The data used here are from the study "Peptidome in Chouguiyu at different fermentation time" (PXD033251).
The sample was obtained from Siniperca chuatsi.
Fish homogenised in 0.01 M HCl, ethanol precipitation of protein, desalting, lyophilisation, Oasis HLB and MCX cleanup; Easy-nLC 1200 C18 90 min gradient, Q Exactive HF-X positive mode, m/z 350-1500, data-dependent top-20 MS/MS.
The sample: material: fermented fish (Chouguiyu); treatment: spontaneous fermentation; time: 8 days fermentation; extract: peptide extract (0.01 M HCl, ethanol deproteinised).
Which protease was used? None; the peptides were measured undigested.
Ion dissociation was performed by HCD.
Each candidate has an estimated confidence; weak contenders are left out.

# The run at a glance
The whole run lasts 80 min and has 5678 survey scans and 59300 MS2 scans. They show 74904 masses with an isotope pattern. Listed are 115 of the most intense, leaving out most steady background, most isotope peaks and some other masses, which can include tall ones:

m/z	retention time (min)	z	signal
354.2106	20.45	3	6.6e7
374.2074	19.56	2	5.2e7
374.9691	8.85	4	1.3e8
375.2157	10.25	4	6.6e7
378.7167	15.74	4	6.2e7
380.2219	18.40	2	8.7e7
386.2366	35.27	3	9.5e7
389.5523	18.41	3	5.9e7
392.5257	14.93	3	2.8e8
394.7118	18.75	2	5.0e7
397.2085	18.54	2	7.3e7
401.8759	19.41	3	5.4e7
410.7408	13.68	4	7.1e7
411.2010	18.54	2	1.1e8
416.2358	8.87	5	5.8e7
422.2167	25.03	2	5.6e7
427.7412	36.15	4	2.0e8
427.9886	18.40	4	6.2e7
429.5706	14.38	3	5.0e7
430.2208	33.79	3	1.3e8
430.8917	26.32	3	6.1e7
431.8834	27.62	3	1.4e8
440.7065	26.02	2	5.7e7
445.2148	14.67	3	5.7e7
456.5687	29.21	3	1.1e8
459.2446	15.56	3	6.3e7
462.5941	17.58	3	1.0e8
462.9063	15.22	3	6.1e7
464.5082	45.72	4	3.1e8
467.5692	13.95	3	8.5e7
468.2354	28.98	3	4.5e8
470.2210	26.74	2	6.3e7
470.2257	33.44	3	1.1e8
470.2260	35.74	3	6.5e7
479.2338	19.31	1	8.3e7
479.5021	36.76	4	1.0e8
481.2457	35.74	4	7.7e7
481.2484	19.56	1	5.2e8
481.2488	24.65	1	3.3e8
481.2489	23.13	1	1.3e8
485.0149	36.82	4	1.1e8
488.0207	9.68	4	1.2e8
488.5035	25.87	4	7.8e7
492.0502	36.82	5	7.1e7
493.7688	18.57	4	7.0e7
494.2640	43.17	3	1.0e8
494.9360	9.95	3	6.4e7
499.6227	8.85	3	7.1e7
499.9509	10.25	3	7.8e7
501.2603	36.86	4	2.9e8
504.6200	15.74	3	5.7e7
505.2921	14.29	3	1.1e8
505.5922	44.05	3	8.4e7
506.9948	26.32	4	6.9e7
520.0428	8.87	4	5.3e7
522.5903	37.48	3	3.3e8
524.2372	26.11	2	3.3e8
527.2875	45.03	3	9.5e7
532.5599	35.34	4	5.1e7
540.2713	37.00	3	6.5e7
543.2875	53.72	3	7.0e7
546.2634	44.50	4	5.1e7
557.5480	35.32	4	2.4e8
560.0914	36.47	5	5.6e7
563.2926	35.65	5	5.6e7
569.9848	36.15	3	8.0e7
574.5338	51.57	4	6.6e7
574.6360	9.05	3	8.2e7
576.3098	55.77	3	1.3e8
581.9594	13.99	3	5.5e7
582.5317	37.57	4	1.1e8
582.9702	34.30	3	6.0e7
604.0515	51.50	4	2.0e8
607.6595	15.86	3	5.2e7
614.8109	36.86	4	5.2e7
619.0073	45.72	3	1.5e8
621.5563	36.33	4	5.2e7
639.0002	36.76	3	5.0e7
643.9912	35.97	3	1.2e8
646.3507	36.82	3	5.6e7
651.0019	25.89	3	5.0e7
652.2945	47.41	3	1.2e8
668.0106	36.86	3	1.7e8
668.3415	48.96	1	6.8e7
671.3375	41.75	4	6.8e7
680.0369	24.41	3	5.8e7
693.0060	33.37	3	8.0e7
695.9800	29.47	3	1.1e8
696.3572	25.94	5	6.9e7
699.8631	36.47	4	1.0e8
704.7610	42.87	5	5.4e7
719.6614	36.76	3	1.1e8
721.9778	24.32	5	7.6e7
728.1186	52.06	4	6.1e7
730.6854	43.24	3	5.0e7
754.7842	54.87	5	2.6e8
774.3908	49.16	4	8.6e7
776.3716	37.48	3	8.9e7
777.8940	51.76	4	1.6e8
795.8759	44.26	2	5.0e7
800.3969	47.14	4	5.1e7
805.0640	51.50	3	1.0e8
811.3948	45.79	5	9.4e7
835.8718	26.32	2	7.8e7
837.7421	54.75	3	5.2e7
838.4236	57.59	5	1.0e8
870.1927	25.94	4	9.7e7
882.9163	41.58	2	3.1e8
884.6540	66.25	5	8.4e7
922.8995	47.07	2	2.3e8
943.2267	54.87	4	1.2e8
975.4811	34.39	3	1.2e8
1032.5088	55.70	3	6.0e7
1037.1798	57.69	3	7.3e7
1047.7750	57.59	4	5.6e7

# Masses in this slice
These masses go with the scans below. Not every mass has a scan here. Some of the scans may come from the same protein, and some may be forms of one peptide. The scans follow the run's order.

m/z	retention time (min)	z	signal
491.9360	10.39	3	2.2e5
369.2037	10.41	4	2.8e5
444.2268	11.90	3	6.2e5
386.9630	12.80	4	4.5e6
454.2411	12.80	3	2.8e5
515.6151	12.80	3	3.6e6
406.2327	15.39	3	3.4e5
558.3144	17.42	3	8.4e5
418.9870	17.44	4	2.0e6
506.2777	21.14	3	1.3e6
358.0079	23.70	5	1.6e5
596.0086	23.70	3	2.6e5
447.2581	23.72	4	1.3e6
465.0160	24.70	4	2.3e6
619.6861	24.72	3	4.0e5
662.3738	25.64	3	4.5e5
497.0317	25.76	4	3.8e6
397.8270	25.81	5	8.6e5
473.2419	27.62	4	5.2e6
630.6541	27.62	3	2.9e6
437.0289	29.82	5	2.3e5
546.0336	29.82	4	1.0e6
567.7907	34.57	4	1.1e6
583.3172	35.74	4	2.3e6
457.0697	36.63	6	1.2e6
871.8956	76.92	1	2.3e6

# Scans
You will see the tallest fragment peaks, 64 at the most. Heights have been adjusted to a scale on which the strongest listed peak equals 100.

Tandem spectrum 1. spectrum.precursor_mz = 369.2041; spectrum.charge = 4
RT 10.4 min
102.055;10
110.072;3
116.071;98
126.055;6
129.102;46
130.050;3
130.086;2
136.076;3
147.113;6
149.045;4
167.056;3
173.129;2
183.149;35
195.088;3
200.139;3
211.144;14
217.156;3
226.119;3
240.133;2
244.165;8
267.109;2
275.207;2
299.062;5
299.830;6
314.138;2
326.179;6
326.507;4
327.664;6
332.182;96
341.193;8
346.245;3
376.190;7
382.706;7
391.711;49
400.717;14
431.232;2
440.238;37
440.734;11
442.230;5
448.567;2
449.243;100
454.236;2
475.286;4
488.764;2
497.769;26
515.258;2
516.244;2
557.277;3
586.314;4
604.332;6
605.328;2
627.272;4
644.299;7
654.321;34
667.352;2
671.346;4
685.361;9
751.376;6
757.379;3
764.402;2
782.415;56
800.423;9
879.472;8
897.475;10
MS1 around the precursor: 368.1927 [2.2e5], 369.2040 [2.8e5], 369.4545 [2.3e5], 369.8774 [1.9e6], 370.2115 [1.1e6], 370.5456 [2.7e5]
Fragment matches: 147.113 y1; 275.207 y2; 346.245 y3; 475.286 y4; 604.332 y5; 454.236 y11^3+; 757.379 b6; 129.102 y1-H2O; 130.086 y1-NH3; 586.314 y5-H2O; 102.055 imm E
Interpretation: IQRTEELEEAKK
Chance of being right: 90%
From: Fast skeletal muscle myosin heavy chain isoform 3 (G0YU50, Siniperca chuatsi)

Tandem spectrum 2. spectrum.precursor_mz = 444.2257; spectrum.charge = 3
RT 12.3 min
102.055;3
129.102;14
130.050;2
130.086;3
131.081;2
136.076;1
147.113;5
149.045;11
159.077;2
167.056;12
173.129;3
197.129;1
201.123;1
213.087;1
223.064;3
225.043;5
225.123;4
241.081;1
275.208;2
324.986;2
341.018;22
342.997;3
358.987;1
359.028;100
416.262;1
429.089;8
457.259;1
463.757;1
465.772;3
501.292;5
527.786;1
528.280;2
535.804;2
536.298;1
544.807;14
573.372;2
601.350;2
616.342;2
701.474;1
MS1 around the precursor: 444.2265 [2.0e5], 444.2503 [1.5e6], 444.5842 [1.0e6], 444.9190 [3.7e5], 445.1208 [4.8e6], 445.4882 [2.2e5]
Fragment matches: 416.262 y3; 616.342 y5; 528.280 y4-NH3; 463.757 y8-H2O^2+; 527.786 y9-H2O^2+; 241.081 b2-H2O; 102.055 a1
Interpretation: EEQEAKAELQR
Chance of being right: 60%
From: Fast skeletal muscle myosin heavy chain isoform 3 (G0YU50, Siniperca chuatsi), if the peptide is right

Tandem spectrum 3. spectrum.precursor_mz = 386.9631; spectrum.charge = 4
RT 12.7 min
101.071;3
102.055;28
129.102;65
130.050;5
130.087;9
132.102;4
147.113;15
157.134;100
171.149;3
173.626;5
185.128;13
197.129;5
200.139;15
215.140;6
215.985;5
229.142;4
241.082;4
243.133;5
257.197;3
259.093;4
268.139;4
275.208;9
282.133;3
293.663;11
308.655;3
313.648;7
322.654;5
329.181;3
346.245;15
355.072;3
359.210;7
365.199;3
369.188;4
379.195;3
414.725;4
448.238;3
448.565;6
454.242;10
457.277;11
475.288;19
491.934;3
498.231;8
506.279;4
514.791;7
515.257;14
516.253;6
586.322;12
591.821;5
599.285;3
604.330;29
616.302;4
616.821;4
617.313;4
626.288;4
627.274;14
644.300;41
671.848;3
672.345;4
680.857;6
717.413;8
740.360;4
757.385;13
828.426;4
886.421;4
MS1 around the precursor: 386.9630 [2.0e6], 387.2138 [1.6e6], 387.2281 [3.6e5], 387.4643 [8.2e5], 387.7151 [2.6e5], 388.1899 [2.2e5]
Against scan 1, the neutral mass is about 71.04 Da heavier. Recurring here: that scan's y1, y2, y3, y4, y5 and y11^3+. Moved by the same mass: that scan's b6 to 828.426 (b7 here).
Fragment matches: 147.113 y1; 275.208 y2; 346.245 y3; 173.626 y3^2+; 475.288 y4; 604.330 y5; 717.413 y6; 359.210 y6^2+; 680.857 y11^2+; 454.242 y11^3+; 491.934 y12^3+; 185.128 b2; 828.426 b7; 129.102 y1-H2O; 130.087 y1-NH3; 257.197 y2-H2O; 457.277 y4-H2O; 229.142 y4-H2O^2+; 586.322 y5-H2O; 293.663 y5-H2O^2+; 414.725 y7-H2O^2+; 671.848 y11-H2O^2+; 672.345 y11-NH3^2+; 157.134 a2; 200.139 internal AK; 215.140 internal EL-CO; 241.082 internal EE-H2O; 243.133 internal EL; 259.093 internal EE; 329.181 internal EAK; 515.257 internal QRTE; 101.071 imm Q; 102.055 imm E
Interpretation: AIQRTEELEEAKK
Chance of being right: 99%
From: Fast skeletal muscle myosin heavy chain isoform 3 (G0YU50, Siniperca chuatsi)

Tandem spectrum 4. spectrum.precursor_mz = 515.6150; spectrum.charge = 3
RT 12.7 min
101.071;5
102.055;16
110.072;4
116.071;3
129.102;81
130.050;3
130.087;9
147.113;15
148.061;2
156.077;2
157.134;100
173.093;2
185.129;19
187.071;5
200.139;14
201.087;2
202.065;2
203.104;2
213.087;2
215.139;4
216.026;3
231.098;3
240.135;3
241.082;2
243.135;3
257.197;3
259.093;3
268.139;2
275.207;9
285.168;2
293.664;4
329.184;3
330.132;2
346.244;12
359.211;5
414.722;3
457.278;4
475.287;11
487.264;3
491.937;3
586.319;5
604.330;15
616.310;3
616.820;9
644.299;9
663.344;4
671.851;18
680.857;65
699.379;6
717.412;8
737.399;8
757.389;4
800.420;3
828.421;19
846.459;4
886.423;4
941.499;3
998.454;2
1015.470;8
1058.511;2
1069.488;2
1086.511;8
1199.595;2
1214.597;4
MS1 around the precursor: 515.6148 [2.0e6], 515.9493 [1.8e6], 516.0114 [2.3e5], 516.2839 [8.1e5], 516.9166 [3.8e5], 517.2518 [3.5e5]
Same neutral mass as scan 3, at another charge and at about the same time. Shared peaks include scan 3's y2, y3, y4, y5, y6, y6^2+, y11^2+ and y12^3+.
Fragment matches: 147.113 y1; 275.207 y2; 346.244 y3; 475.287 y4; 604.330 y5; 717.412 y6; 359.211 y6^2+; 846.459 y7; 680.857 y11^2+; 737.399 y12^2+; 491.937 y12^3+; 185.129 b2; 699.379 b6; 828.421 b7; 941.499 b8; 1199.595 b10; 129.102 y1-H2O; 130.087 y1-NH3; 257.197 y2-H2O; 457.278 y4-H2O; 586.319 y5-H2O; 293.664 y5-H2O^2+; 671.851 y11-H2O^2+; 157.134 a2; 173.093 internal EA-CO; 200.139 internal AK; 201.087 internal EA; 203.104 internal TE-CO; 213.087 internal TE-H2O; 215.139 internal EL-CO; 231.098 internal TE; 241.082 internal EE-H2O; 243.135 internal EL; 259.093 internal EE; 285.168 internal QR; 329.184 internal EAK; 330.132 internal EEA; 101.071 imm Q; 102.055 imm E
Interpretation: AIQRTEELEEAKK
Chance of being right: 99%
From: Fast skeletal muscle myosin heavy chain isoform 3 (G0YU50, Siniperca chuatsi)

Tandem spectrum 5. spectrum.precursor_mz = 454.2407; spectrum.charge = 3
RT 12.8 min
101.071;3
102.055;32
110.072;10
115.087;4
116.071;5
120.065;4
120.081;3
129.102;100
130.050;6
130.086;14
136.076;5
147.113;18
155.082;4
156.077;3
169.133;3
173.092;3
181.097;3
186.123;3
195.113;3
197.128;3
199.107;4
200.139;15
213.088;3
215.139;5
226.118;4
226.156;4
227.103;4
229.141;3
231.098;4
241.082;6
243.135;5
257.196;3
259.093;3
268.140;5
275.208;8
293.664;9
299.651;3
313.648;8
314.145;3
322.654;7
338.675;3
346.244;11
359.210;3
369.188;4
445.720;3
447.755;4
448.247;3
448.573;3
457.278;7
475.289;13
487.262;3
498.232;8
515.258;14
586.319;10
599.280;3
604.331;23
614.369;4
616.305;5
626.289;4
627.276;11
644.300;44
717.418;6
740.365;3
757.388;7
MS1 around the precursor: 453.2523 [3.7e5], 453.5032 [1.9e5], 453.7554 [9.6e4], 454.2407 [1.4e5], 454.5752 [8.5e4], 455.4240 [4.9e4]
Relative to scan 1, the neutral mass is about 113.09 Da lighter. The peaks in common include scan 1's y1, y2, y3, y4 and y5. Moved by the same mass: scan 1's b6 to 644.300 (b5 here).
Fragment matches: 147.113 y1; 275.208 y2; 346.244 y3; 475.289 y4; 604.331 y5; 717.418 y6; 359.210 y6^2+; 515.258 b4; 644.300 b5; 322.654 b5^2+; 757.388 b6; 129.102 y1-H2O; 130.086 y1-NH3; 257.196 y2-H2O; 457.278 y4-H2O; 229.141 y4-H2O^2+; 586.319 y5-H2O; 293.664 y5-H2O^2+; 268.140 b2-NH3; 369.188 b3-NH3; 498.232 b4-NH3; 626.289 b5-H2O; 627.276 b5-NH3; 313.648 b5-H2O^2+; 740.365 b6-NH3; 101.071 a1; 487.262 a4; 616.305 a5; 200.139 internal AK; 213.088 internal TE-H2O; 215.139 internal EL-CO; 231.098 internal TE; 241.082 internal EE-H2O; 243.135 internal EL; 259.093 internal EE; 102.055 imm E
Interpretation: QRTEELEEAKK
Chance of being right: 99%
From: Fast skeletal muscle myosin heavy chain isoform 3 (G0YU50, Siniperca chuatsi)

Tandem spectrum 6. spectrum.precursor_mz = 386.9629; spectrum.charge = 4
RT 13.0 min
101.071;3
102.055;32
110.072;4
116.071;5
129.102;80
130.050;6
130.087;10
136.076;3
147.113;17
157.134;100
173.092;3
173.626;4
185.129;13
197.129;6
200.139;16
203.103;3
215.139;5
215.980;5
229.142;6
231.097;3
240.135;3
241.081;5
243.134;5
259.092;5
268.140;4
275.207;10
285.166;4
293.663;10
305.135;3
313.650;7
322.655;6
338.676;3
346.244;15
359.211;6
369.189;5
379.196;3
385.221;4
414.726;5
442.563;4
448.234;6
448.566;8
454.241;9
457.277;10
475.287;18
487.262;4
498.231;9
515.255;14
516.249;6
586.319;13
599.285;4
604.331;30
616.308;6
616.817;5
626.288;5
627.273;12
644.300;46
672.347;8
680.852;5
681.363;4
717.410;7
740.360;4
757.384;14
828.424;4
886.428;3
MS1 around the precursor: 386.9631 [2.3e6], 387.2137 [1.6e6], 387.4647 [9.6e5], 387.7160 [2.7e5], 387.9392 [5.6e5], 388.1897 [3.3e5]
The same neutral mass as scan 4, in a different charge state and at about the same time. Shared peaks include that scan's y1, y2, y3, y4, y5, y6, y6^2+ and y11^2+.
Fragment matches: 147.113 y1; 275.207 y2; 346.244 y3; 173.626 y3^2+; 475.287 y4; 604.331 y5; 717.410 y6; 359.211 y6^2+; 680.852 y11^2+; 454.241 y11^3+; 185.129 b2; 828.424 b7; 129.102 y1-H2O; 130.087 y1-NH3; 457.277 y4-H2O; 229.142 y4-H2O^2+; 586.319 y5-H2O; 293.663 y5-H2O^2+; 414.726 y7-H2O^2+; 672.347 y11-NH3^2+; 681.363 b6-H2O; 157.134 a2; 200.139 internal AK; 203.103 internal TE-CO; 215.139 internal EL-CO; 231.097 internal TE; 241.081 internal EE-H2O; 243.134 internal EL; 259.092 internal EE; 285.166 internal QR; 515.255 internal QRTE; 101.071 imm Q; 102.055 imm E
Interpretation: AIQRTEELEEAKK
Chance of being right: 99%
From: Fast skeletal muscle myosin heavy chain isoform 3 (G0YU50, Siniperca chuatsi)

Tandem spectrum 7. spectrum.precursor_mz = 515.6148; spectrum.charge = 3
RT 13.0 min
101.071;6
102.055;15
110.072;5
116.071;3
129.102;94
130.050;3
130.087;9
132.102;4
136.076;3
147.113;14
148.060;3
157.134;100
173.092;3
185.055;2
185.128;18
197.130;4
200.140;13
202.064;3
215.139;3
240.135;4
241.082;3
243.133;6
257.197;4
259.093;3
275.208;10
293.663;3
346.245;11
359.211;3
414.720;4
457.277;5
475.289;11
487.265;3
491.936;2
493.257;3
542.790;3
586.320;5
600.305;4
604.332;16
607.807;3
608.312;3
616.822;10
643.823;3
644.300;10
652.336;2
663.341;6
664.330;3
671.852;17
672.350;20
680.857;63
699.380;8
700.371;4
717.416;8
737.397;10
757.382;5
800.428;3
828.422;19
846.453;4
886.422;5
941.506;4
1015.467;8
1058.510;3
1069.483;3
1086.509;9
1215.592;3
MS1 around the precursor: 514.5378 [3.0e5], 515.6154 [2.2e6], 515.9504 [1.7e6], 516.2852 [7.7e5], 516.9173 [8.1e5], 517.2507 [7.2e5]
The same neutral mass as scan 6, in a different charge state and at about the same time. The peaks in common include scan 6's y1, y2, y3, y4, y5, y6, y6^2+ and y11^2+.
Fragment matches: 147.113 y1; 275.208 y2; 346.245 y3; 475.289 y4; 604.332 y5; 717.416 y6; 359.211 y6^2+; 846.453 y7; 680.857 y11^2+; 737.397 y12^2+; 491.936 y12^3+; 185.128 b2; 699.380 b6; 828.422 b7; 941.506 b8; 600.305 b10^2+; 129.102 y1-H2O; 130.087 y1-NH3; 257.197 y2-H2O; 457.277 y4-H2O; 586.320 y5-H2O; 293.663 y5-H2O^2+; 608.312 y10-NH3^2+; 671.852 y11-H2O^2+; 672.350 y11-NH3^2+; 157.134 a2; 800.428 a7; 200.140 internal AK; 215.139 internal EL-CO; 241.082 internal EE-H2O; 243.133 internal EL; 259.093 internal EE; 101.071 imm Q; 102.055 imm E
Interpretation: AIQRTEELEEAKK
Chance of being right: 99%
From: Fast skeletal muscle myosin heavy chain isoform 3 (G0YU50, Siniperca chuatsi)

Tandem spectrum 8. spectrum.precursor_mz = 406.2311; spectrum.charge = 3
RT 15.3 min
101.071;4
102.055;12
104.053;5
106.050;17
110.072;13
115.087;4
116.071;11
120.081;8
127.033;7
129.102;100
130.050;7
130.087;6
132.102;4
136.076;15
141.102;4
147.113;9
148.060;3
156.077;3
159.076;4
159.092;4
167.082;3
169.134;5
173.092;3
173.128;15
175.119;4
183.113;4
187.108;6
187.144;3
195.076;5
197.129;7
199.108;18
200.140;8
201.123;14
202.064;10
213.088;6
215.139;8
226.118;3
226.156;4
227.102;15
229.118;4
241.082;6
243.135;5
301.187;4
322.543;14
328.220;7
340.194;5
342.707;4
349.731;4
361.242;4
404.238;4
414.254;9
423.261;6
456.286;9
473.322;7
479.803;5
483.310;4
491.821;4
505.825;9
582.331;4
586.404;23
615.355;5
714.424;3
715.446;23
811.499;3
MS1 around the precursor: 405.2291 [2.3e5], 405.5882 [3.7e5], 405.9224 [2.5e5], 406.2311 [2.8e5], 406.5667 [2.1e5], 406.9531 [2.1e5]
Fragment matches: 132.102 y1; 423.261 y7^2+; 479.803 y8^2+; 349.731 y6-H2O^2+; 414.254 y7-H2O^2+; 241.082 b2-H2O; 102.055 a1
Interpretation: EELEEAKKKL
Chance of being right: 45%
From: Fast skeletal muscle myosin heavy chain isoform 3 (G0YU50, Siniperca chuatsi), if the peptide is right

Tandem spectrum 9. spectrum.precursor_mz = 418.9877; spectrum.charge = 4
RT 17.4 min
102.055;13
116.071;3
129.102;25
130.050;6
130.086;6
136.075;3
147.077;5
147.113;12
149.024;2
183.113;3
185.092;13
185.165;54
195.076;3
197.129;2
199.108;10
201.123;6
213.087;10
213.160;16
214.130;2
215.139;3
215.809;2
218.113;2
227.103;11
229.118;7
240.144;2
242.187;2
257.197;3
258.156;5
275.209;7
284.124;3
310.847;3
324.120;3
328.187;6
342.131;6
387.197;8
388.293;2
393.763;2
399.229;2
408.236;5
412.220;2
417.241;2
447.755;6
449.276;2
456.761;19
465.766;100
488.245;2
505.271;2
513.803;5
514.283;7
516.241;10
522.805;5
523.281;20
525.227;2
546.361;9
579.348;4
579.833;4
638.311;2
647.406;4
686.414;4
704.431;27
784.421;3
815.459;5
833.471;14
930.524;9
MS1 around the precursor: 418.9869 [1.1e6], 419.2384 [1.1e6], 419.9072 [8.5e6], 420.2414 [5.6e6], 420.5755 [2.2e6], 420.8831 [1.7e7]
Fragment matches: 147.077 y1; 218.113 y2; 393.763 y7^2+; 522.805 y9^2+; 579.348 y10^2+; 258.156 b2; 387.197 b3; 516.241 b4; 130.050 y1-NH3; 449.276 y8-H2O^2+; 513.803 y9-H2O^2+; 240.144 b2-H2O; 488.245 a4; 102.055 imm E
Interpretation: RTEELEEAKKKLAQ
Chance of being right: 90%
From: Fast skeletal muscle myosin heavy chain isoform 3 (G0YU50, Siniperca chuatsi)

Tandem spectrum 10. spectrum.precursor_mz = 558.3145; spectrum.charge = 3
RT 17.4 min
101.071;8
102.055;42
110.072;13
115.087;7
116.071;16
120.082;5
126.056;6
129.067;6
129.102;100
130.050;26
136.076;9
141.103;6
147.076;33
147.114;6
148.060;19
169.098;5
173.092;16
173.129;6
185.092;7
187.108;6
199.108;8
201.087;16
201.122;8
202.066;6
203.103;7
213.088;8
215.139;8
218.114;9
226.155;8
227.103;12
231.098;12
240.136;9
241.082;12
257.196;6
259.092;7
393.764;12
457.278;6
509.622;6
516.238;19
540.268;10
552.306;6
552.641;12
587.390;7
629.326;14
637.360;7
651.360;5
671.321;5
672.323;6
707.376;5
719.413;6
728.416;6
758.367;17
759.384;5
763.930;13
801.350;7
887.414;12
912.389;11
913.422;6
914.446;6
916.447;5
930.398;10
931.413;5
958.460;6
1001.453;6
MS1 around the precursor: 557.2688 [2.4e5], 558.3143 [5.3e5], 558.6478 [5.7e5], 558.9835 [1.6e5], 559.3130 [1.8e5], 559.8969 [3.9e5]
Same neutral mass as scan 9, in a different charge state and at about the same time. Shared peaks include scan 9's b4, y1, y2 and y7^2+.
Fragment matches: 147.076 y1; 218.114 y2; 587.390 y5; 393.764 y7^2+; 516.238 b4; 629.326 b5; 758.367 b6; 887.414 b7; 958.460 b8; 728.416 b12^2+; 763.930 b13^2+; 129.067 y1-H2O; 130.050 y1-NH3; 201.087 y2-NH3; 719.413 b12-H2O^2+; 552.306 prec-H2O^3+; 552.641 prec-NH3^3+; 457.278 internal EAKK; 101.071 imm Q; 102.055 imm E
Interpretation: RTEELEEAKKKLAQ
Chance of being right: 99%
From: Fast skeletal muscle myosin heavy chain isoform 3 (G0YU50, Siniperca chuatsi)

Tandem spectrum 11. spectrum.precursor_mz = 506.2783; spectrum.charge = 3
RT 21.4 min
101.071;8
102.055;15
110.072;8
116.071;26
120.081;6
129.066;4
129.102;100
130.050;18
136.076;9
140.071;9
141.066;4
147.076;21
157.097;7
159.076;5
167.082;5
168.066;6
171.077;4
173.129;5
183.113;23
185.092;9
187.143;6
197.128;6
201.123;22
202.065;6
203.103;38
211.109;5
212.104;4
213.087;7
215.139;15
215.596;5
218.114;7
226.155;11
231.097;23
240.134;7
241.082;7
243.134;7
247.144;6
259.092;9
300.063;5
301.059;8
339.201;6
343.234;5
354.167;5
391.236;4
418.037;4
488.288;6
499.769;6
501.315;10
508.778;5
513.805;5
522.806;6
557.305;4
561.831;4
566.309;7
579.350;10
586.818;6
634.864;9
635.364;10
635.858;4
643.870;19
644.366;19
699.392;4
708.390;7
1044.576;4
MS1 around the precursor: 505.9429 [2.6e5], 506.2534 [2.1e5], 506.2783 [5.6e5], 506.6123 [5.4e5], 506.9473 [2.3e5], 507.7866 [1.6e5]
Against scan 9, this peptide measures about 156.11 Da lighter. The peaks in common include scan 9's y1, y2, y9^2+ and y10^2+.
Fragment matches: 147.076 y1; 218.114 y2; 522.806 y9^2+; 579.350 y10^2+; 643.870 y11^2+; 708.390 y12^2+; 231.097 b2; 129.066 y1-H2O; 130.050 y1-NH3; 513.805 y9-H2O^2+; 634.864 y11-H2O^2+; 699.392 y12-H2O^2+; 213.087 b2-H2O; 203.103 a2; 101.071 imm Q; 102.055 imm E; 635.364 y11-H2O^2+ isotope; 644.366 y11^2+ isotope
Interpretation: TEELEEAKKKLAQ
Chance of being right: 99%
From: Fast skeletal muscle myosin heavy chain isoform 3 (G0YU50, Siniperca chuatsi)

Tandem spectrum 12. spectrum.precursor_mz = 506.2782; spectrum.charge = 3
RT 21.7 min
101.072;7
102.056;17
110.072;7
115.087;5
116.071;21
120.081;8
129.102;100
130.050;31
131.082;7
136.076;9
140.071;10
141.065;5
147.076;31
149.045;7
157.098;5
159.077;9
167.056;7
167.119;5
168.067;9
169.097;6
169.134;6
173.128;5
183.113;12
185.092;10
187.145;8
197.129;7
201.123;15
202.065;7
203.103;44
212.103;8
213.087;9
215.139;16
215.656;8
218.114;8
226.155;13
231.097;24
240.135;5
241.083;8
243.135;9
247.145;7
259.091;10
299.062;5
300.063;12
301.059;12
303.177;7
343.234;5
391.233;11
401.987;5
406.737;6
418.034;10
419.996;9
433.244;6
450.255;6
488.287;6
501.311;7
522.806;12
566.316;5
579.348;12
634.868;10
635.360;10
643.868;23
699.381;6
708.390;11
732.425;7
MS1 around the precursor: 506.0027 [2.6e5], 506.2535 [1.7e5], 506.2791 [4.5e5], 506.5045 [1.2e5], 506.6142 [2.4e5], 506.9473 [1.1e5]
The same precursor as scan 11 and at about the same time. Recurring here: that scan's b2, y1, y2, y9^2+, y10^2+, y11^2+ and y12^2+.
Fragment matches: 147.076 y1; 218.114 y2; 522.806 y9^2+; 579.348 y10^2+; 643.868 y11^2+; 708.390 y12^2+; 231.097 b2; 130.050 y1-NH3; 634.868 y11-H2O^2+; 635.360 y11-NH3^2+; 699.381 y12-H2O^2+; 213.087 b2-H2O; 203.103 a2; 101.072 imm Q; 102.056 imm E
Interpretation: TEELEEAKKKLAQ
Chance of being right: 99%
From: Fast skeletal muscle myosin heavy chain isoform 3 (G0YU50, Siniperca chuatsi)

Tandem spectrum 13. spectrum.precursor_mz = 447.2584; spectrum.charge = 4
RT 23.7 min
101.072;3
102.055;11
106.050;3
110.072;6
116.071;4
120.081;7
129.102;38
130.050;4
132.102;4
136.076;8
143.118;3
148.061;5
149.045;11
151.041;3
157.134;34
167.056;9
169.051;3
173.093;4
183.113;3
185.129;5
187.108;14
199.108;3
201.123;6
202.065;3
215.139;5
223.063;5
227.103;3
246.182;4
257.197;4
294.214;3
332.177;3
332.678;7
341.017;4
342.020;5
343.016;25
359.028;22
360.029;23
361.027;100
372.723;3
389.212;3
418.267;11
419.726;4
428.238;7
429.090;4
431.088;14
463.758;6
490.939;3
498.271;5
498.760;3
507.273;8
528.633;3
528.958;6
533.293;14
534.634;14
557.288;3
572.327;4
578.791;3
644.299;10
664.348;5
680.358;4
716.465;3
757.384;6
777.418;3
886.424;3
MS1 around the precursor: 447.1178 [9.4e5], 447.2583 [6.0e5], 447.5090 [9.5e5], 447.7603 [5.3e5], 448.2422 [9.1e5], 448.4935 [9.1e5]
Compared with scan 3, this peptide measures about 241.18 Da heavier. The peaks in common include that scan's b2. Moved by the same mass, divided by the ion's charge: that scan's y3^2+ to 294.214 (y5^2+ here), y4 to 716.465 (y6 here), y11^3+ to 534.634 (y13^3+ here), y12^3+ to 572.327 (y14^3+ here).
Fragment matches: 132.102 y1; 294.214 y5^2+; 716.465 y6; 534.634 y13^3+; 572.327 y14^3+; 185.129 b2; 157.134 a2; 101.072 imm Q; 102.055 imm E
Interpretation: AIQRTEELEEAKKKL
Chance of being right: 90%
From: Fast skeletal muscle myosin heavy chain isoform 3 (G0YU50, Siniperca chuatsi)

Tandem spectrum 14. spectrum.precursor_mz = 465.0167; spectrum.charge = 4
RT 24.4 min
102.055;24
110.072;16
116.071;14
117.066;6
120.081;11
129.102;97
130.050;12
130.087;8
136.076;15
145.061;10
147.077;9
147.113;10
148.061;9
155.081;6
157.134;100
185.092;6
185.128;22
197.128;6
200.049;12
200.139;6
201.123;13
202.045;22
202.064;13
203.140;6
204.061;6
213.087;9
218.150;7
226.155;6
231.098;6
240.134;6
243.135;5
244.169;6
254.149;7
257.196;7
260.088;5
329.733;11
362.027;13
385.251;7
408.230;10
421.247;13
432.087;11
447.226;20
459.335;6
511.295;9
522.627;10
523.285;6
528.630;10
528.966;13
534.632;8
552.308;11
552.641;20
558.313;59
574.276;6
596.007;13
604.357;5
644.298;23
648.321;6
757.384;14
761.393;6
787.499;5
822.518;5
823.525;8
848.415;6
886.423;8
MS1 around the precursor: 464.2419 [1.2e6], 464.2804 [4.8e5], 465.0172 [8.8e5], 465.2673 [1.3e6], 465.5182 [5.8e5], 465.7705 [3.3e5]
Compared with scan 13, this peptide measures about 71.03 Da heavier. The peaks in common include that scan's b2. Moved by the same mass, divided by the ion's charge: scan 13's y1 to 203.140 (y2 here), y5^2+ to 329.733 (y6^2+ here), y6 to 787.499 (y7 here), y13^3+ to 558.313 (y14^3+ here), y14^3+ to 596.007 (y15^3+ here).
Fragment matches: 203.140 y2; 459.335 y4; 329.733 y6^2+; 787.499 y7; 558.313 y14^3+; 596.007 y15^3+; 185.128 b2; 552.308 b14^3+; 385.251 y7-H2O^2+; 157.134 a2; 102.055 imm E; 552.641 b14^3+ isotope
Interpretation: AIQRTEELEEAKKKLA
Chance of being right: 90%
From: Fast skeletal muscle myosin heavy chain isoform 3 (G0YU50, Siniperca chuatsi)

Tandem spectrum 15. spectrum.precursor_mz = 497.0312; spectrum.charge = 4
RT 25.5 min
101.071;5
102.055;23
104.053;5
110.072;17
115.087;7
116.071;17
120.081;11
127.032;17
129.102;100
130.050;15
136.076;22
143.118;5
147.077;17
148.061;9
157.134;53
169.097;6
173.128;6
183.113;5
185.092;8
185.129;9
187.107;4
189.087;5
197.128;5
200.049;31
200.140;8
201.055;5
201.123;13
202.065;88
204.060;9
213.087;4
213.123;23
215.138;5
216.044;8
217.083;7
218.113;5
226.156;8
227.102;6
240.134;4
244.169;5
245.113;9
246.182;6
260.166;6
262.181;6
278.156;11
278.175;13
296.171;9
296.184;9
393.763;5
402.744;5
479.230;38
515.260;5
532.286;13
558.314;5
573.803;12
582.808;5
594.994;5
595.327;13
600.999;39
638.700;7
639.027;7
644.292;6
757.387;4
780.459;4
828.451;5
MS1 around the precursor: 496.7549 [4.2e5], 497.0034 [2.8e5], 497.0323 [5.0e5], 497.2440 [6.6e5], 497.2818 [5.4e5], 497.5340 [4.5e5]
Compared with scan 14, the neutral mass is about 128.06 Da heavier. Shared peaks include that scan's b2. Moved by the same mass, divided by the ion's charge: that scan's y6^2+ to 393.763 (y7^2+ here), y14^3+ to 600.999 (y15^3+ here), y15^3+ to 638.700 (y16^3+ here).
Fragment matches: 147.077 y1; 218.113 y2; 393.763 y7^2+; 558.314 y14^3+; 600.999 y15^3+; 638.700 y16^3+; 185.129 b2; 130.050 y1-NH3; 828.451 y14-NH3^2+; 157.134 a2; 101.071 imm Q; 102.055 imm E
Interpretation: AIQRTEELEEAKKKLAQ
Chance of being right: 90%
From: Fast skeletal muscle myosin heavy chain isoform 3 (G0YU50, Siniperca chuatsi)

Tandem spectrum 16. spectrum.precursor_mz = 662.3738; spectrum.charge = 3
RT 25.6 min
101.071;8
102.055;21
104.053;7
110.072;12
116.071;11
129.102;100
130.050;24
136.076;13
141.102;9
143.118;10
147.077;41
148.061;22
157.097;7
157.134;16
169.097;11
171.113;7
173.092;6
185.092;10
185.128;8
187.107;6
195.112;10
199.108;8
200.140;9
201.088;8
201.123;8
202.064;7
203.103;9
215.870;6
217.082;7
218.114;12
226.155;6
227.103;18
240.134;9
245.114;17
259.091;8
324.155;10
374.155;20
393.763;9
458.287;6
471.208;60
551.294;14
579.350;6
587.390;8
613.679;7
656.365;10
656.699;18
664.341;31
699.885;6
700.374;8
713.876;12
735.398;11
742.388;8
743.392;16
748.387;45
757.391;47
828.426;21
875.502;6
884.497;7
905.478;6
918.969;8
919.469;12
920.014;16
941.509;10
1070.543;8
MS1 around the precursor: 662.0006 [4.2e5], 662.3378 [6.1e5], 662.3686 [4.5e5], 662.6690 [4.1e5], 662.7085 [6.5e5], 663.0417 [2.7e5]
Same neutral mass as scan 15, in a different charge state and at about the same time. Recurring here: scan 15's b2, y1, y2 and y7^2+.
Fragment matches: 147.077 y1; 218.114 y2; 587.390 y5; 393.763 y7^2+; 458.287 y8^2+; 579.350 y10^2+; 185.128 b2; 828.426 b7; 941.509 b8; 1070.543 b9; 884.497 b15^2+; 920.014 b16^2+; 130.050 y1-NH3; 201.088 y2-NH3; 699.885 y12-NH3^2+; 875.502 b15-H2O^2+; 157.134 a2; 656.365 prec-H2O^3+; 656.699 prec-NH3^3+; 101.071 imm Q; 102.055 imm E
Interpretation: AIQRTEELEEAKKKLAQ
Chance of being right: 99%
From: Fast skeletal muscle myosin heavy chain isoform 3 (G0YU50, Siniperca chuatsi)

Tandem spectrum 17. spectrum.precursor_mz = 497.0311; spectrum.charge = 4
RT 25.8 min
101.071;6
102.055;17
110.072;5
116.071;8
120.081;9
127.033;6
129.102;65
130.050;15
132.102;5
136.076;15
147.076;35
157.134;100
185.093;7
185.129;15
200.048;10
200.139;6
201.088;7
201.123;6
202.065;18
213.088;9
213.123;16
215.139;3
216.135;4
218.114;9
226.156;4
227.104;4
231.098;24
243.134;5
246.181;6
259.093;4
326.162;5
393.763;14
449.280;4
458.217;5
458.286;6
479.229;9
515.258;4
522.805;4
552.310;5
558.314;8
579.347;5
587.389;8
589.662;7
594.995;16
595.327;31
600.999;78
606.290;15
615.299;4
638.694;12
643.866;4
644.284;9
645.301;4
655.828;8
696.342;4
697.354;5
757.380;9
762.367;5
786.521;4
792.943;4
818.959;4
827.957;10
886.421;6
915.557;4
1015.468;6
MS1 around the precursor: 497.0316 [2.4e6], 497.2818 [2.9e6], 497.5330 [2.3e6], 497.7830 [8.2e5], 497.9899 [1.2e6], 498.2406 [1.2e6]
Same precursor as scan 15 and at about the same time. Recurring here: that scan's b2, y1, y2, y7^2+, y14^3+, y15^3+ and y16^3+.
Fragment matches: 147.076 y1; 218.114 y2; 587.389 y5; 786.521 y7; 393.763 y7^2+; 915.557 y8; 458.286 y8^2+; 522.805 y9^2+; 579.347 y10^2+; 643.866 y11^2+; 558.314 y14^3+; 600.999 y15^3+; 638.694 y16^3+; 185.129 b2; 827.957 b14^2+; 552.310 b14^3+; 130.050 y1-NH3; 201.088 y2-NH3; 449.280 y8-H2O^2+; 818.959 b14-H2O^2+; 157.134 a2; 200.139 internal AK; 213.088 internal TE-H2O; 215.139 internal EL-CO; 231.098 internal TE; 243.134 internal EL; 259.093 internal EE; 515.258 internal QRTE; 101.071 imm Q; 102.055 imm E
Interpretation: AIQRTEELEEAKKKLAQ
Chance of being right: 99%
From: Fast skeletal muscle myosin heavy chain isoform 3 (G0YU50, Siniperca chuatsi)

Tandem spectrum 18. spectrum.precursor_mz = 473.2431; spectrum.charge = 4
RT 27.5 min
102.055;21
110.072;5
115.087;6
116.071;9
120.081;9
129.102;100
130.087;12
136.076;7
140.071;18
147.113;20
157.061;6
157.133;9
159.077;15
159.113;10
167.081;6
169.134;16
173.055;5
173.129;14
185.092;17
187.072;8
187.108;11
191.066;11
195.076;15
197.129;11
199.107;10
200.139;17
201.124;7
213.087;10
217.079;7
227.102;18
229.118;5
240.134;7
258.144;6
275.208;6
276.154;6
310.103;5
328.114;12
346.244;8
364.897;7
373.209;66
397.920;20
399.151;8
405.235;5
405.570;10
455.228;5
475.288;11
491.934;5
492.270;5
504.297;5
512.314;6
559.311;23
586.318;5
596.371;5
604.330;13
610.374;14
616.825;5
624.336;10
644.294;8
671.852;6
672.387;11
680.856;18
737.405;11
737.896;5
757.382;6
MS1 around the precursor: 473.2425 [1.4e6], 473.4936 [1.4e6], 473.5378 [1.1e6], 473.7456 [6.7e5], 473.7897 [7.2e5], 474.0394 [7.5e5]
Compared with scan 3, the neutral mass is about 345.12 Da heavier. Shared peaks include that scan's y1, y2, y3, y4, y5, y11^2+ and y12^3+.
Fragment matches: 147.113 y1; 275.208 y2; 346.244 y3; 475.288 y4; 604.330 y5; 616.825 y10^2+; 680.856 y11^2+; 737.405 y12^2+; 491.934 y12^3+; 129.102 y1-H2O; 130.087 y1-NH3; 586.318 y5-H2O; 671.852 y11-H2O^2+; 213.087 b2-H2O; 328.114 b3-H2O; 399.151 b4-H2O; 102.055 a1; 492.270 y12^3+ isotope
Interpretation: ETDAIQRTEELEEAKK
Chance of being right: 99%
From: Fast skeletal muscle myosin heavy chain isoform 3 (G0YU50, Siniperca chuatsi)

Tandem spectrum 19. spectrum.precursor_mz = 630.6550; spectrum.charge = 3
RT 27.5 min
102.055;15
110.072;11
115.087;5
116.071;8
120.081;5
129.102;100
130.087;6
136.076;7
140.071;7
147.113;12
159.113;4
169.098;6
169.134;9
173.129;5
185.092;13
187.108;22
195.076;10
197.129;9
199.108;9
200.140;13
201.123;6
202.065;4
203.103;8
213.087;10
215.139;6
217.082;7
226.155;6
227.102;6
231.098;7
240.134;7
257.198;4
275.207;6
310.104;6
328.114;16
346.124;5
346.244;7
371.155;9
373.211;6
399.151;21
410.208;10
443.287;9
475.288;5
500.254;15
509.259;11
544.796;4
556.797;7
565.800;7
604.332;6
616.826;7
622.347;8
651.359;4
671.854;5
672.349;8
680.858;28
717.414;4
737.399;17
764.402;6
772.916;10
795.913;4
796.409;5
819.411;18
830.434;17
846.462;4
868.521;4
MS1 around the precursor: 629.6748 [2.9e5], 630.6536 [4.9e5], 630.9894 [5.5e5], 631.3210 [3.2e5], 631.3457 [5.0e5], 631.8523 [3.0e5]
The same neutral mass as scan 18, in a different charge state and at about the same time. Shared peaks include scan 18's y1, y2, y3, y4, y5, y10^2+, y11^2+ and y12^2+.
Fragment matches: 147.113 y1; 275.207 y2; 346.244 y3; 475.288 y4; 604.332 y5; 717.414 y6; 846.462 y7; 616.826 y10^2+; 680.858 y11^2+; 737.399 y12^2+; 772.916 y13^2+; 830.434 y14^2+; 231.098 b2; 346.124 b3; 129.102 y1-H2O; 130.087 y1-NH3; 257.198 y2-H2O; 671.854 y11-H2O^2+; 672.349 y11-NH3^2+; 764.402 y13-NH3^2+; 213.087 b2-H2O; 328.114 b3-H2O; 399.151 b4-H2O; 102.055 a1; 203.103 a2
Interpretation: ETDAIQRTEELEEAKK
Chance of being right: 99%
From: Fast skeletal muscle myosin heavy chain isoform 3 (G0YU50, Siniperca chuatsi)

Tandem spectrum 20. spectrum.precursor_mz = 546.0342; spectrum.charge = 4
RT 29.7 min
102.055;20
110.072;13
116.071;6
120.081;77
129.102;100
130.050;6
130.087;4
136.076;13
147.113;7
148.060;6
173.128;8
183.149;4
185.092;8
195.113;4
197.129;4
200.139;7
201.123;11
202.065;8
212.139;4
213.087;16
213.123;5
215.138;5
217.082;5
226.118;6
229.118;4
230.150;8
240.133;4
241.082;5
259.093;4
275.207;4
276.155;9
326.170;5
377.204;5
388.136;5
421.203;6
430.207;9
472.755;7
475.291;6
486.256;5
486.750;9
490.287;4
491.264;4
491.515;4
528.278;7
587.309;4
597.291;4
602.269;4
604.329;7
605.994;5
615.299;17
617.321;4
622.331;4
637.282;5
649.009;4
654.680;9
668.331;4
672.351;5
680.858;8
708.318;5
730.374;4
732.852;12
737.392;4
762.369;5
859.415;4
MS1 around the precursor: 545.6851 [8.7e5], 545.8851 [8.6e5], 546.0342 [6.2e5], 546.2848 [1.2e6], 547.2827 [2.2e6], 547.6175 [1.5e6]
Compared with scan 18, the neutral mass is about 291.16 Da heavier. Shared peaks include scan 18's y1, y2, y4, y5, y11^2+ and y12^2+.
Fragment matches: 147.113 y1; 275.207 y2; 475.291 y4; 604.329 y5; 680.858 y11^2+; 737.392 y12^2+; 421.203 b3; 637.282 b5; 708.318 b6; 668.331 b11^2+; 732.852 b12^2+; 129.102 y1-H2O; 130.087 y1-NH3; 587.309 y5-NH3; 672.351 y11-NH3^2+; 102.055 imm E; 136.076 imm Y
Interpretation: KYETDAIQRTEELEEAKK
Chance of being right: 99%
From: Fast skeletal muscle myosin heavy chain isoform 3 (G0YU50, Siniperca chuatsi)
Looks chimeric with: KVEEEFPDLSKHNNHMAKVLTKE/5 at m/z 545.48, with 148.060 y1; 276.155 y2; 377.204 y3; 486.256 b4; 490.287 y4; 615.299 b5; 762.369 b6; 859.415 b7

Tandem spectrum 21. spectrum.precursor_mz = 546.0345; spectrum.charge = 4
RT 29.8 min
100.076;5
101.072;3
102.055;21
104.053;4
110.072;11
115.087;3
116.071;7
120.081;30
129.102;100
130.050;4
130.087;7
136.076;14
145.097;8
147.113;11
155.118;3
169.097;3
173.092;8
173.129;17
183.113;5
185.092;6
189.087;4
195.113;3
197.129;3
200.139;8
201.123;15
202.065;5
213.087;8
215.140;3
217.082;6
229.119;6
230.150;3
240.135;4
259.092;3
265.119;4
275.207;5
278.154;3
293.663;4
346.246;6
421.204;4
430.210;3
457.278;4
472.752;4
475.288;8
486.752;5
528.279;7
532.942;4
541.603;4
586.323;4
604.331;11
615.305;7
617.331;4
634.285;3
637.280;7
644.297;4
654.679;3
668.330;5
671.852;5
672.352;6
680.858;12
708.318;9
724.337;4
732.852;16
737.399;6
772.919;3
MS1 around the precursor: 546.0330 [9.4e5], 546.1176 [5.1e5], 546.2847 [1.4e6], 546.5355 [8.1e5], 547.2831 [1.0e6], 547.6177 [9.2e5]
Same precursor as scan 20 and at about the same time. Shared peaks include scan 20's b11^2+, b12^2+, y1, y2, y4, y5, y11^2+ and y12^2+.
Fragment matches: 147.113 y1; 275.207 y2; 346.246 y3; 475.288 y4; 604.331 y5; 680.858 y11^2+; 737.399 y12^2+; 772.919 y13^2+; 421.204 b3; 637.280 b5; 708.318 b6; 668.330 b11^2+; 732.852 b12^2+; 129.102 y1-H2O; 130.087 y1-NH3; 457.278 y4-H2O; 586.323 y5-H2O; 293.663 y5-H2O^2+; 671.852 y11-H2O^2+; 724.337 b12-NH3^2+; 101.072 imm Q; 102.055 imm E; 136.076 imm Y; 672.352 y11-H2O^2+ isotope
Interpretation: KYETDAIQRTEELEEAKK
Chance of being right: 99%
From: Fast skeletal muscle myosin heavy chain isoform 3 (G0YU50, Siniperca chuatsi)

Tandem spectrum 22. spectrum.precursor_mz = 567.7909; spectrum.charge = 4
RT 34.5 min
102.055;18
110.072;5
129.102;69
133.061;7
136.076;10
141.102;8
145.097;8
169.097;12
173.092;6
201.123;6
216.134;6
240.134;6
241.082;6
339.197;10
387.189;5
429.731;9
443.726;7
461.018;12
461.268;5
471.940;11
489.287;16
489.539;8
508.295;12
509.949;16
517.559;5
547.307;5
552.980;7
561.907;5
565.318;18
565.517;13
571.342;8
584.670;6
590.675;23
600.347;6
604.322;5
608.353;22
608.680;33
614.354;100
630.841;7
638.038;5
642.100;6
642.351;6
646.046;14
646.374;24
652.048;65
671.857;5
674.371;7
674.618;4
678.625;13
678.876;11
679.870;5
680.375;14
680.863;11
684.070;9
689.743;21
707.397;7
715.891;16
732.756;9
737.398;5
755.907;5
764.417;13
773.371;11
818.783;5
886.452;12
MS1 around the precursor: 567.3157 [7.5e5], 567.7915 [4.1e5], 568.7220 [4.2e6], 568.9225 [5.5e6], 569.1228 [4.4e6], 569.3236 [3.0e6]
Against scan 21, the neutral mass is about 87.03 Da heavier. Shared peaks include scan 21's y5, y11^2+ and y12^2+.
Fragment matches: 604.322 y5; 680.863 y11^2+; 737.398 y12^2+; 216.134 b2; 129.102 y1-H2O; 671.857 y11-H2O^2+; 764.417 y13-NH3^2+; 102.055 imm E; 136.076 imm Y
Interpretation: SKYETDAIQRTEELEEAKK
Chance of being right: 60%
From: Fast skeletal muscle myosin heavy chain isoform 3 (G0YU50, Siniperca chuatsi), if the peptide is right

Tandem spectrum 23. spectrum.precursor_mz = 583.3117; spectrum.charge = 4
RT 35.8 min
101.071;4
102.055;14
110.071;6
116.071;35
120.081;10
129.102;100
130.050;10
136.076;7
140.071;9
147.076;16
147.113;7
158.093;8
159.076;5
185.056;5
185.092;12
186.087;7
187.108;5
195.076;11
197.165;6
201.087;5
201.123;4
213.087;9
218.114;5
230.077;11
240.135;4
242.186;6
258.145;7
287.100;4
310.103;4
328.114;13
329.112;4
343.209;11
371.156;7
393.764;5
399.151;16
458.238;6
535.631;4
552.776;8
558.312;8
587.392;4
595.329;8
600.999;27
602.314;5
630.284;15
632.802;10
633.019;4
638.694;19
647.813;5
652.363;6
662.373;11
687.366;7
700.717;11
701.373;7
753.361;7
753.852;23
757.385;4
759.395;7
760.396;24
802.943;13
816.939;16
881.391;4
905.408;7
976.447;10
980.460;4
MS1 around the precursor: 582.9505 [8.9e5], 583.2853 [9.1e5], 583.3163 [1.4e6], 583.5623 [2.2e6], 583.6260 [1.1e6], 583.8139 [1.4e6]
Against scan 16, the neutral mass is about 345.12 Da heavier. Shared peaks include that scan's y1, y2, y5 and y7^2+.
Fragment matches: 147.076 y1; 218.114 y2; 587.392 y5; 393.764 y7^2+; 558.312 y14^3+; 600.999 y15^3+; 638.694 y16^3+; 662.373 y17^3+; 700.717 y18^3+; 130.050 y1-NH3; 201.087 y2-NH3; 213.087 b2-H2O; 328.114 b3-H2O; 399.151 b4-H2O; 102.055 a1; 101.071 imm Q
Interpretation: ETDAIQRTEELEEAKKKLAQ
Chance of being right: 99%
From: Fast skeletal muscle myosin heavy chain isoform 3 (G0YU50, Siniperca chuatsi)

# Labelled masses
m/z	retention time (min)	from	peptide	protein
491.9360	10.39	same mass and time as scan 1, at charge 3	IQRTEELEEAKK	Fast skeletal muscle myosin heavy chain isoform 3 (G0YU50)
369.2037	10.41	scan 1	IQRTEELEEAKK	Fast skeletal muscle myosin heavy chain isoform 3 (G0YU50)
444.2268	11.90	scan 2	EEQEAKAELQR (uncertain)	Fast skeletal muscle myosin heavy chain isoform 3 (G0YU50), if the peptide is right
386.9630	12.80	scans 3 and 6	AIQRTEELEEAKK	Fast skeletal muscle myosin heavy chain isoform 3 (G0YU50)
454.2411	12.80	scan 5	QRTEELEEAKK	Fast skeletal muscle myosin heavy chain isoform 3 (G0YU50)
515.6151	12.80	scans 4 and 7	AIQRTEELEEAKK	Fast skeletal muscle myosin heavy chain isoform 3 (G0YU50)
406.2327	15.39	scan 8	EELEEAKKKL (only a guess)	Fast skeletal muscle myosin heavy chain isoform 3 (G0YU50), if the peptide is right
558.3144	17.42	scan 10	RTEELEEAKKKLAQ	Fast skeletal muscle myosin heavy chain isoform 3 (G0YU50)
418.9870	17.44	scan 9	RTEELEEAKKKLAQ	Fast skeletal muscle myosin heavy chain isoform 3 (G0YU50)
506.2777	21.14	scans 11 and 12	TEELEEAKKKLAQ	Fast skeletal muscle myosin heavy chain isoform 3 (G0YU50)
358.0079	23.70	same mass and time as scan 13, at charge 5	AIQRTEELEEAKKKL	Fast skeletal muscle myosin heavy chain isoform 3 (G0YU50)
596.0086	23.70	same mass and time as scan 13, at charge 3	AIQRTEELEEAKKKL	Fast skeletal muscle myosin heavy chain isoform 3 (G0YU50)
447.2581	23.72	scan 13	AIQRTEELEEAKKKL	Fast skeletal muscle myosin heavy chain isoform 3 (G0YU50)
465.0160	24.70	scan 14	AIQRTEELEEAKKKLA	Fast skeletal muscle myosin heavy chain isoform 3 (G0YU50)
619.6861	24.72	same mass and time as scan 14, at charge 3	AIQRTEELEEAKKKLA	Fast skeletal muscle myosin heavy chain isoform 3 (G0YU50)
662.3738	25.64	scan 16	AIQRTEELEEAKKKLAQ	Fast skeletal muscle myosin heavy chain isoform 3 (G0YU50)
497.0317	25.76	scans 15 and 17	AIQRTEELEEAKKKLAQ	Fast skeletal muscle myosin heavy chain isoform 3 (G0YU50)
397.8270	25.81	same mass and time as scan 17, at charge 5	AIQRTEELEEAKKKLAQ	Fast skeletal muscle myosin heavy chain isoform 3 (G0YU50)
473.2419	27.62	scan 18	ETDAIQRTEELEEAKK	Fast skeletal muscle myosin heavy chain isoform 3 (G0YU50)
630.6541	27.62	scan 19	ETDAIQRTEELEEAKK	Fast skeletal muscle myosin heavy chain isoform 3 (G0YU50)
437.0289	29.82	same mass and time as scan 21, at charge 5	KYETDAIQRTEELEEAKK	Fast skeletal muscle myosin heavy chain isoform 3 (G0YU50)
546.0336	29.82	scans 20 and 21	KYETDAIQRTEELEEAKK	Fast skeletal muscle myosin heavy chain isoform 3 (G0YU50)
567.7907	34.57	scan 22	SKYETDAIQRTEELEEAKK (uncertain)	Fast skeletal muscle myosin heavy chain isoform 3 (G0YU50), if the peptide is right
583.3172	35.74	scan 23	ETDAIQRTEELEEAKKKLAQ	Fast skeletal muscle myosin heavy chain isoform 3 (G0YU50)
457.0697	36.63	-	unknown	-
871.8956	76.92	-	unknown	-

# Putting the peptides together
- Scans 1, 3, 4, 5, 6, 7, 9, 10, 11, 12, 13, 14, 15, 16, 17, 18, 19, 20, 21 and 23: 11 peptides of Fast skeletal muscle myosin heavy chain isoform 3 (G0YU50, Siniperca chuatsi). These scans cover residues 1377-1398 of its 1937 residues. Scans 2, 8 and 22 may belong here too.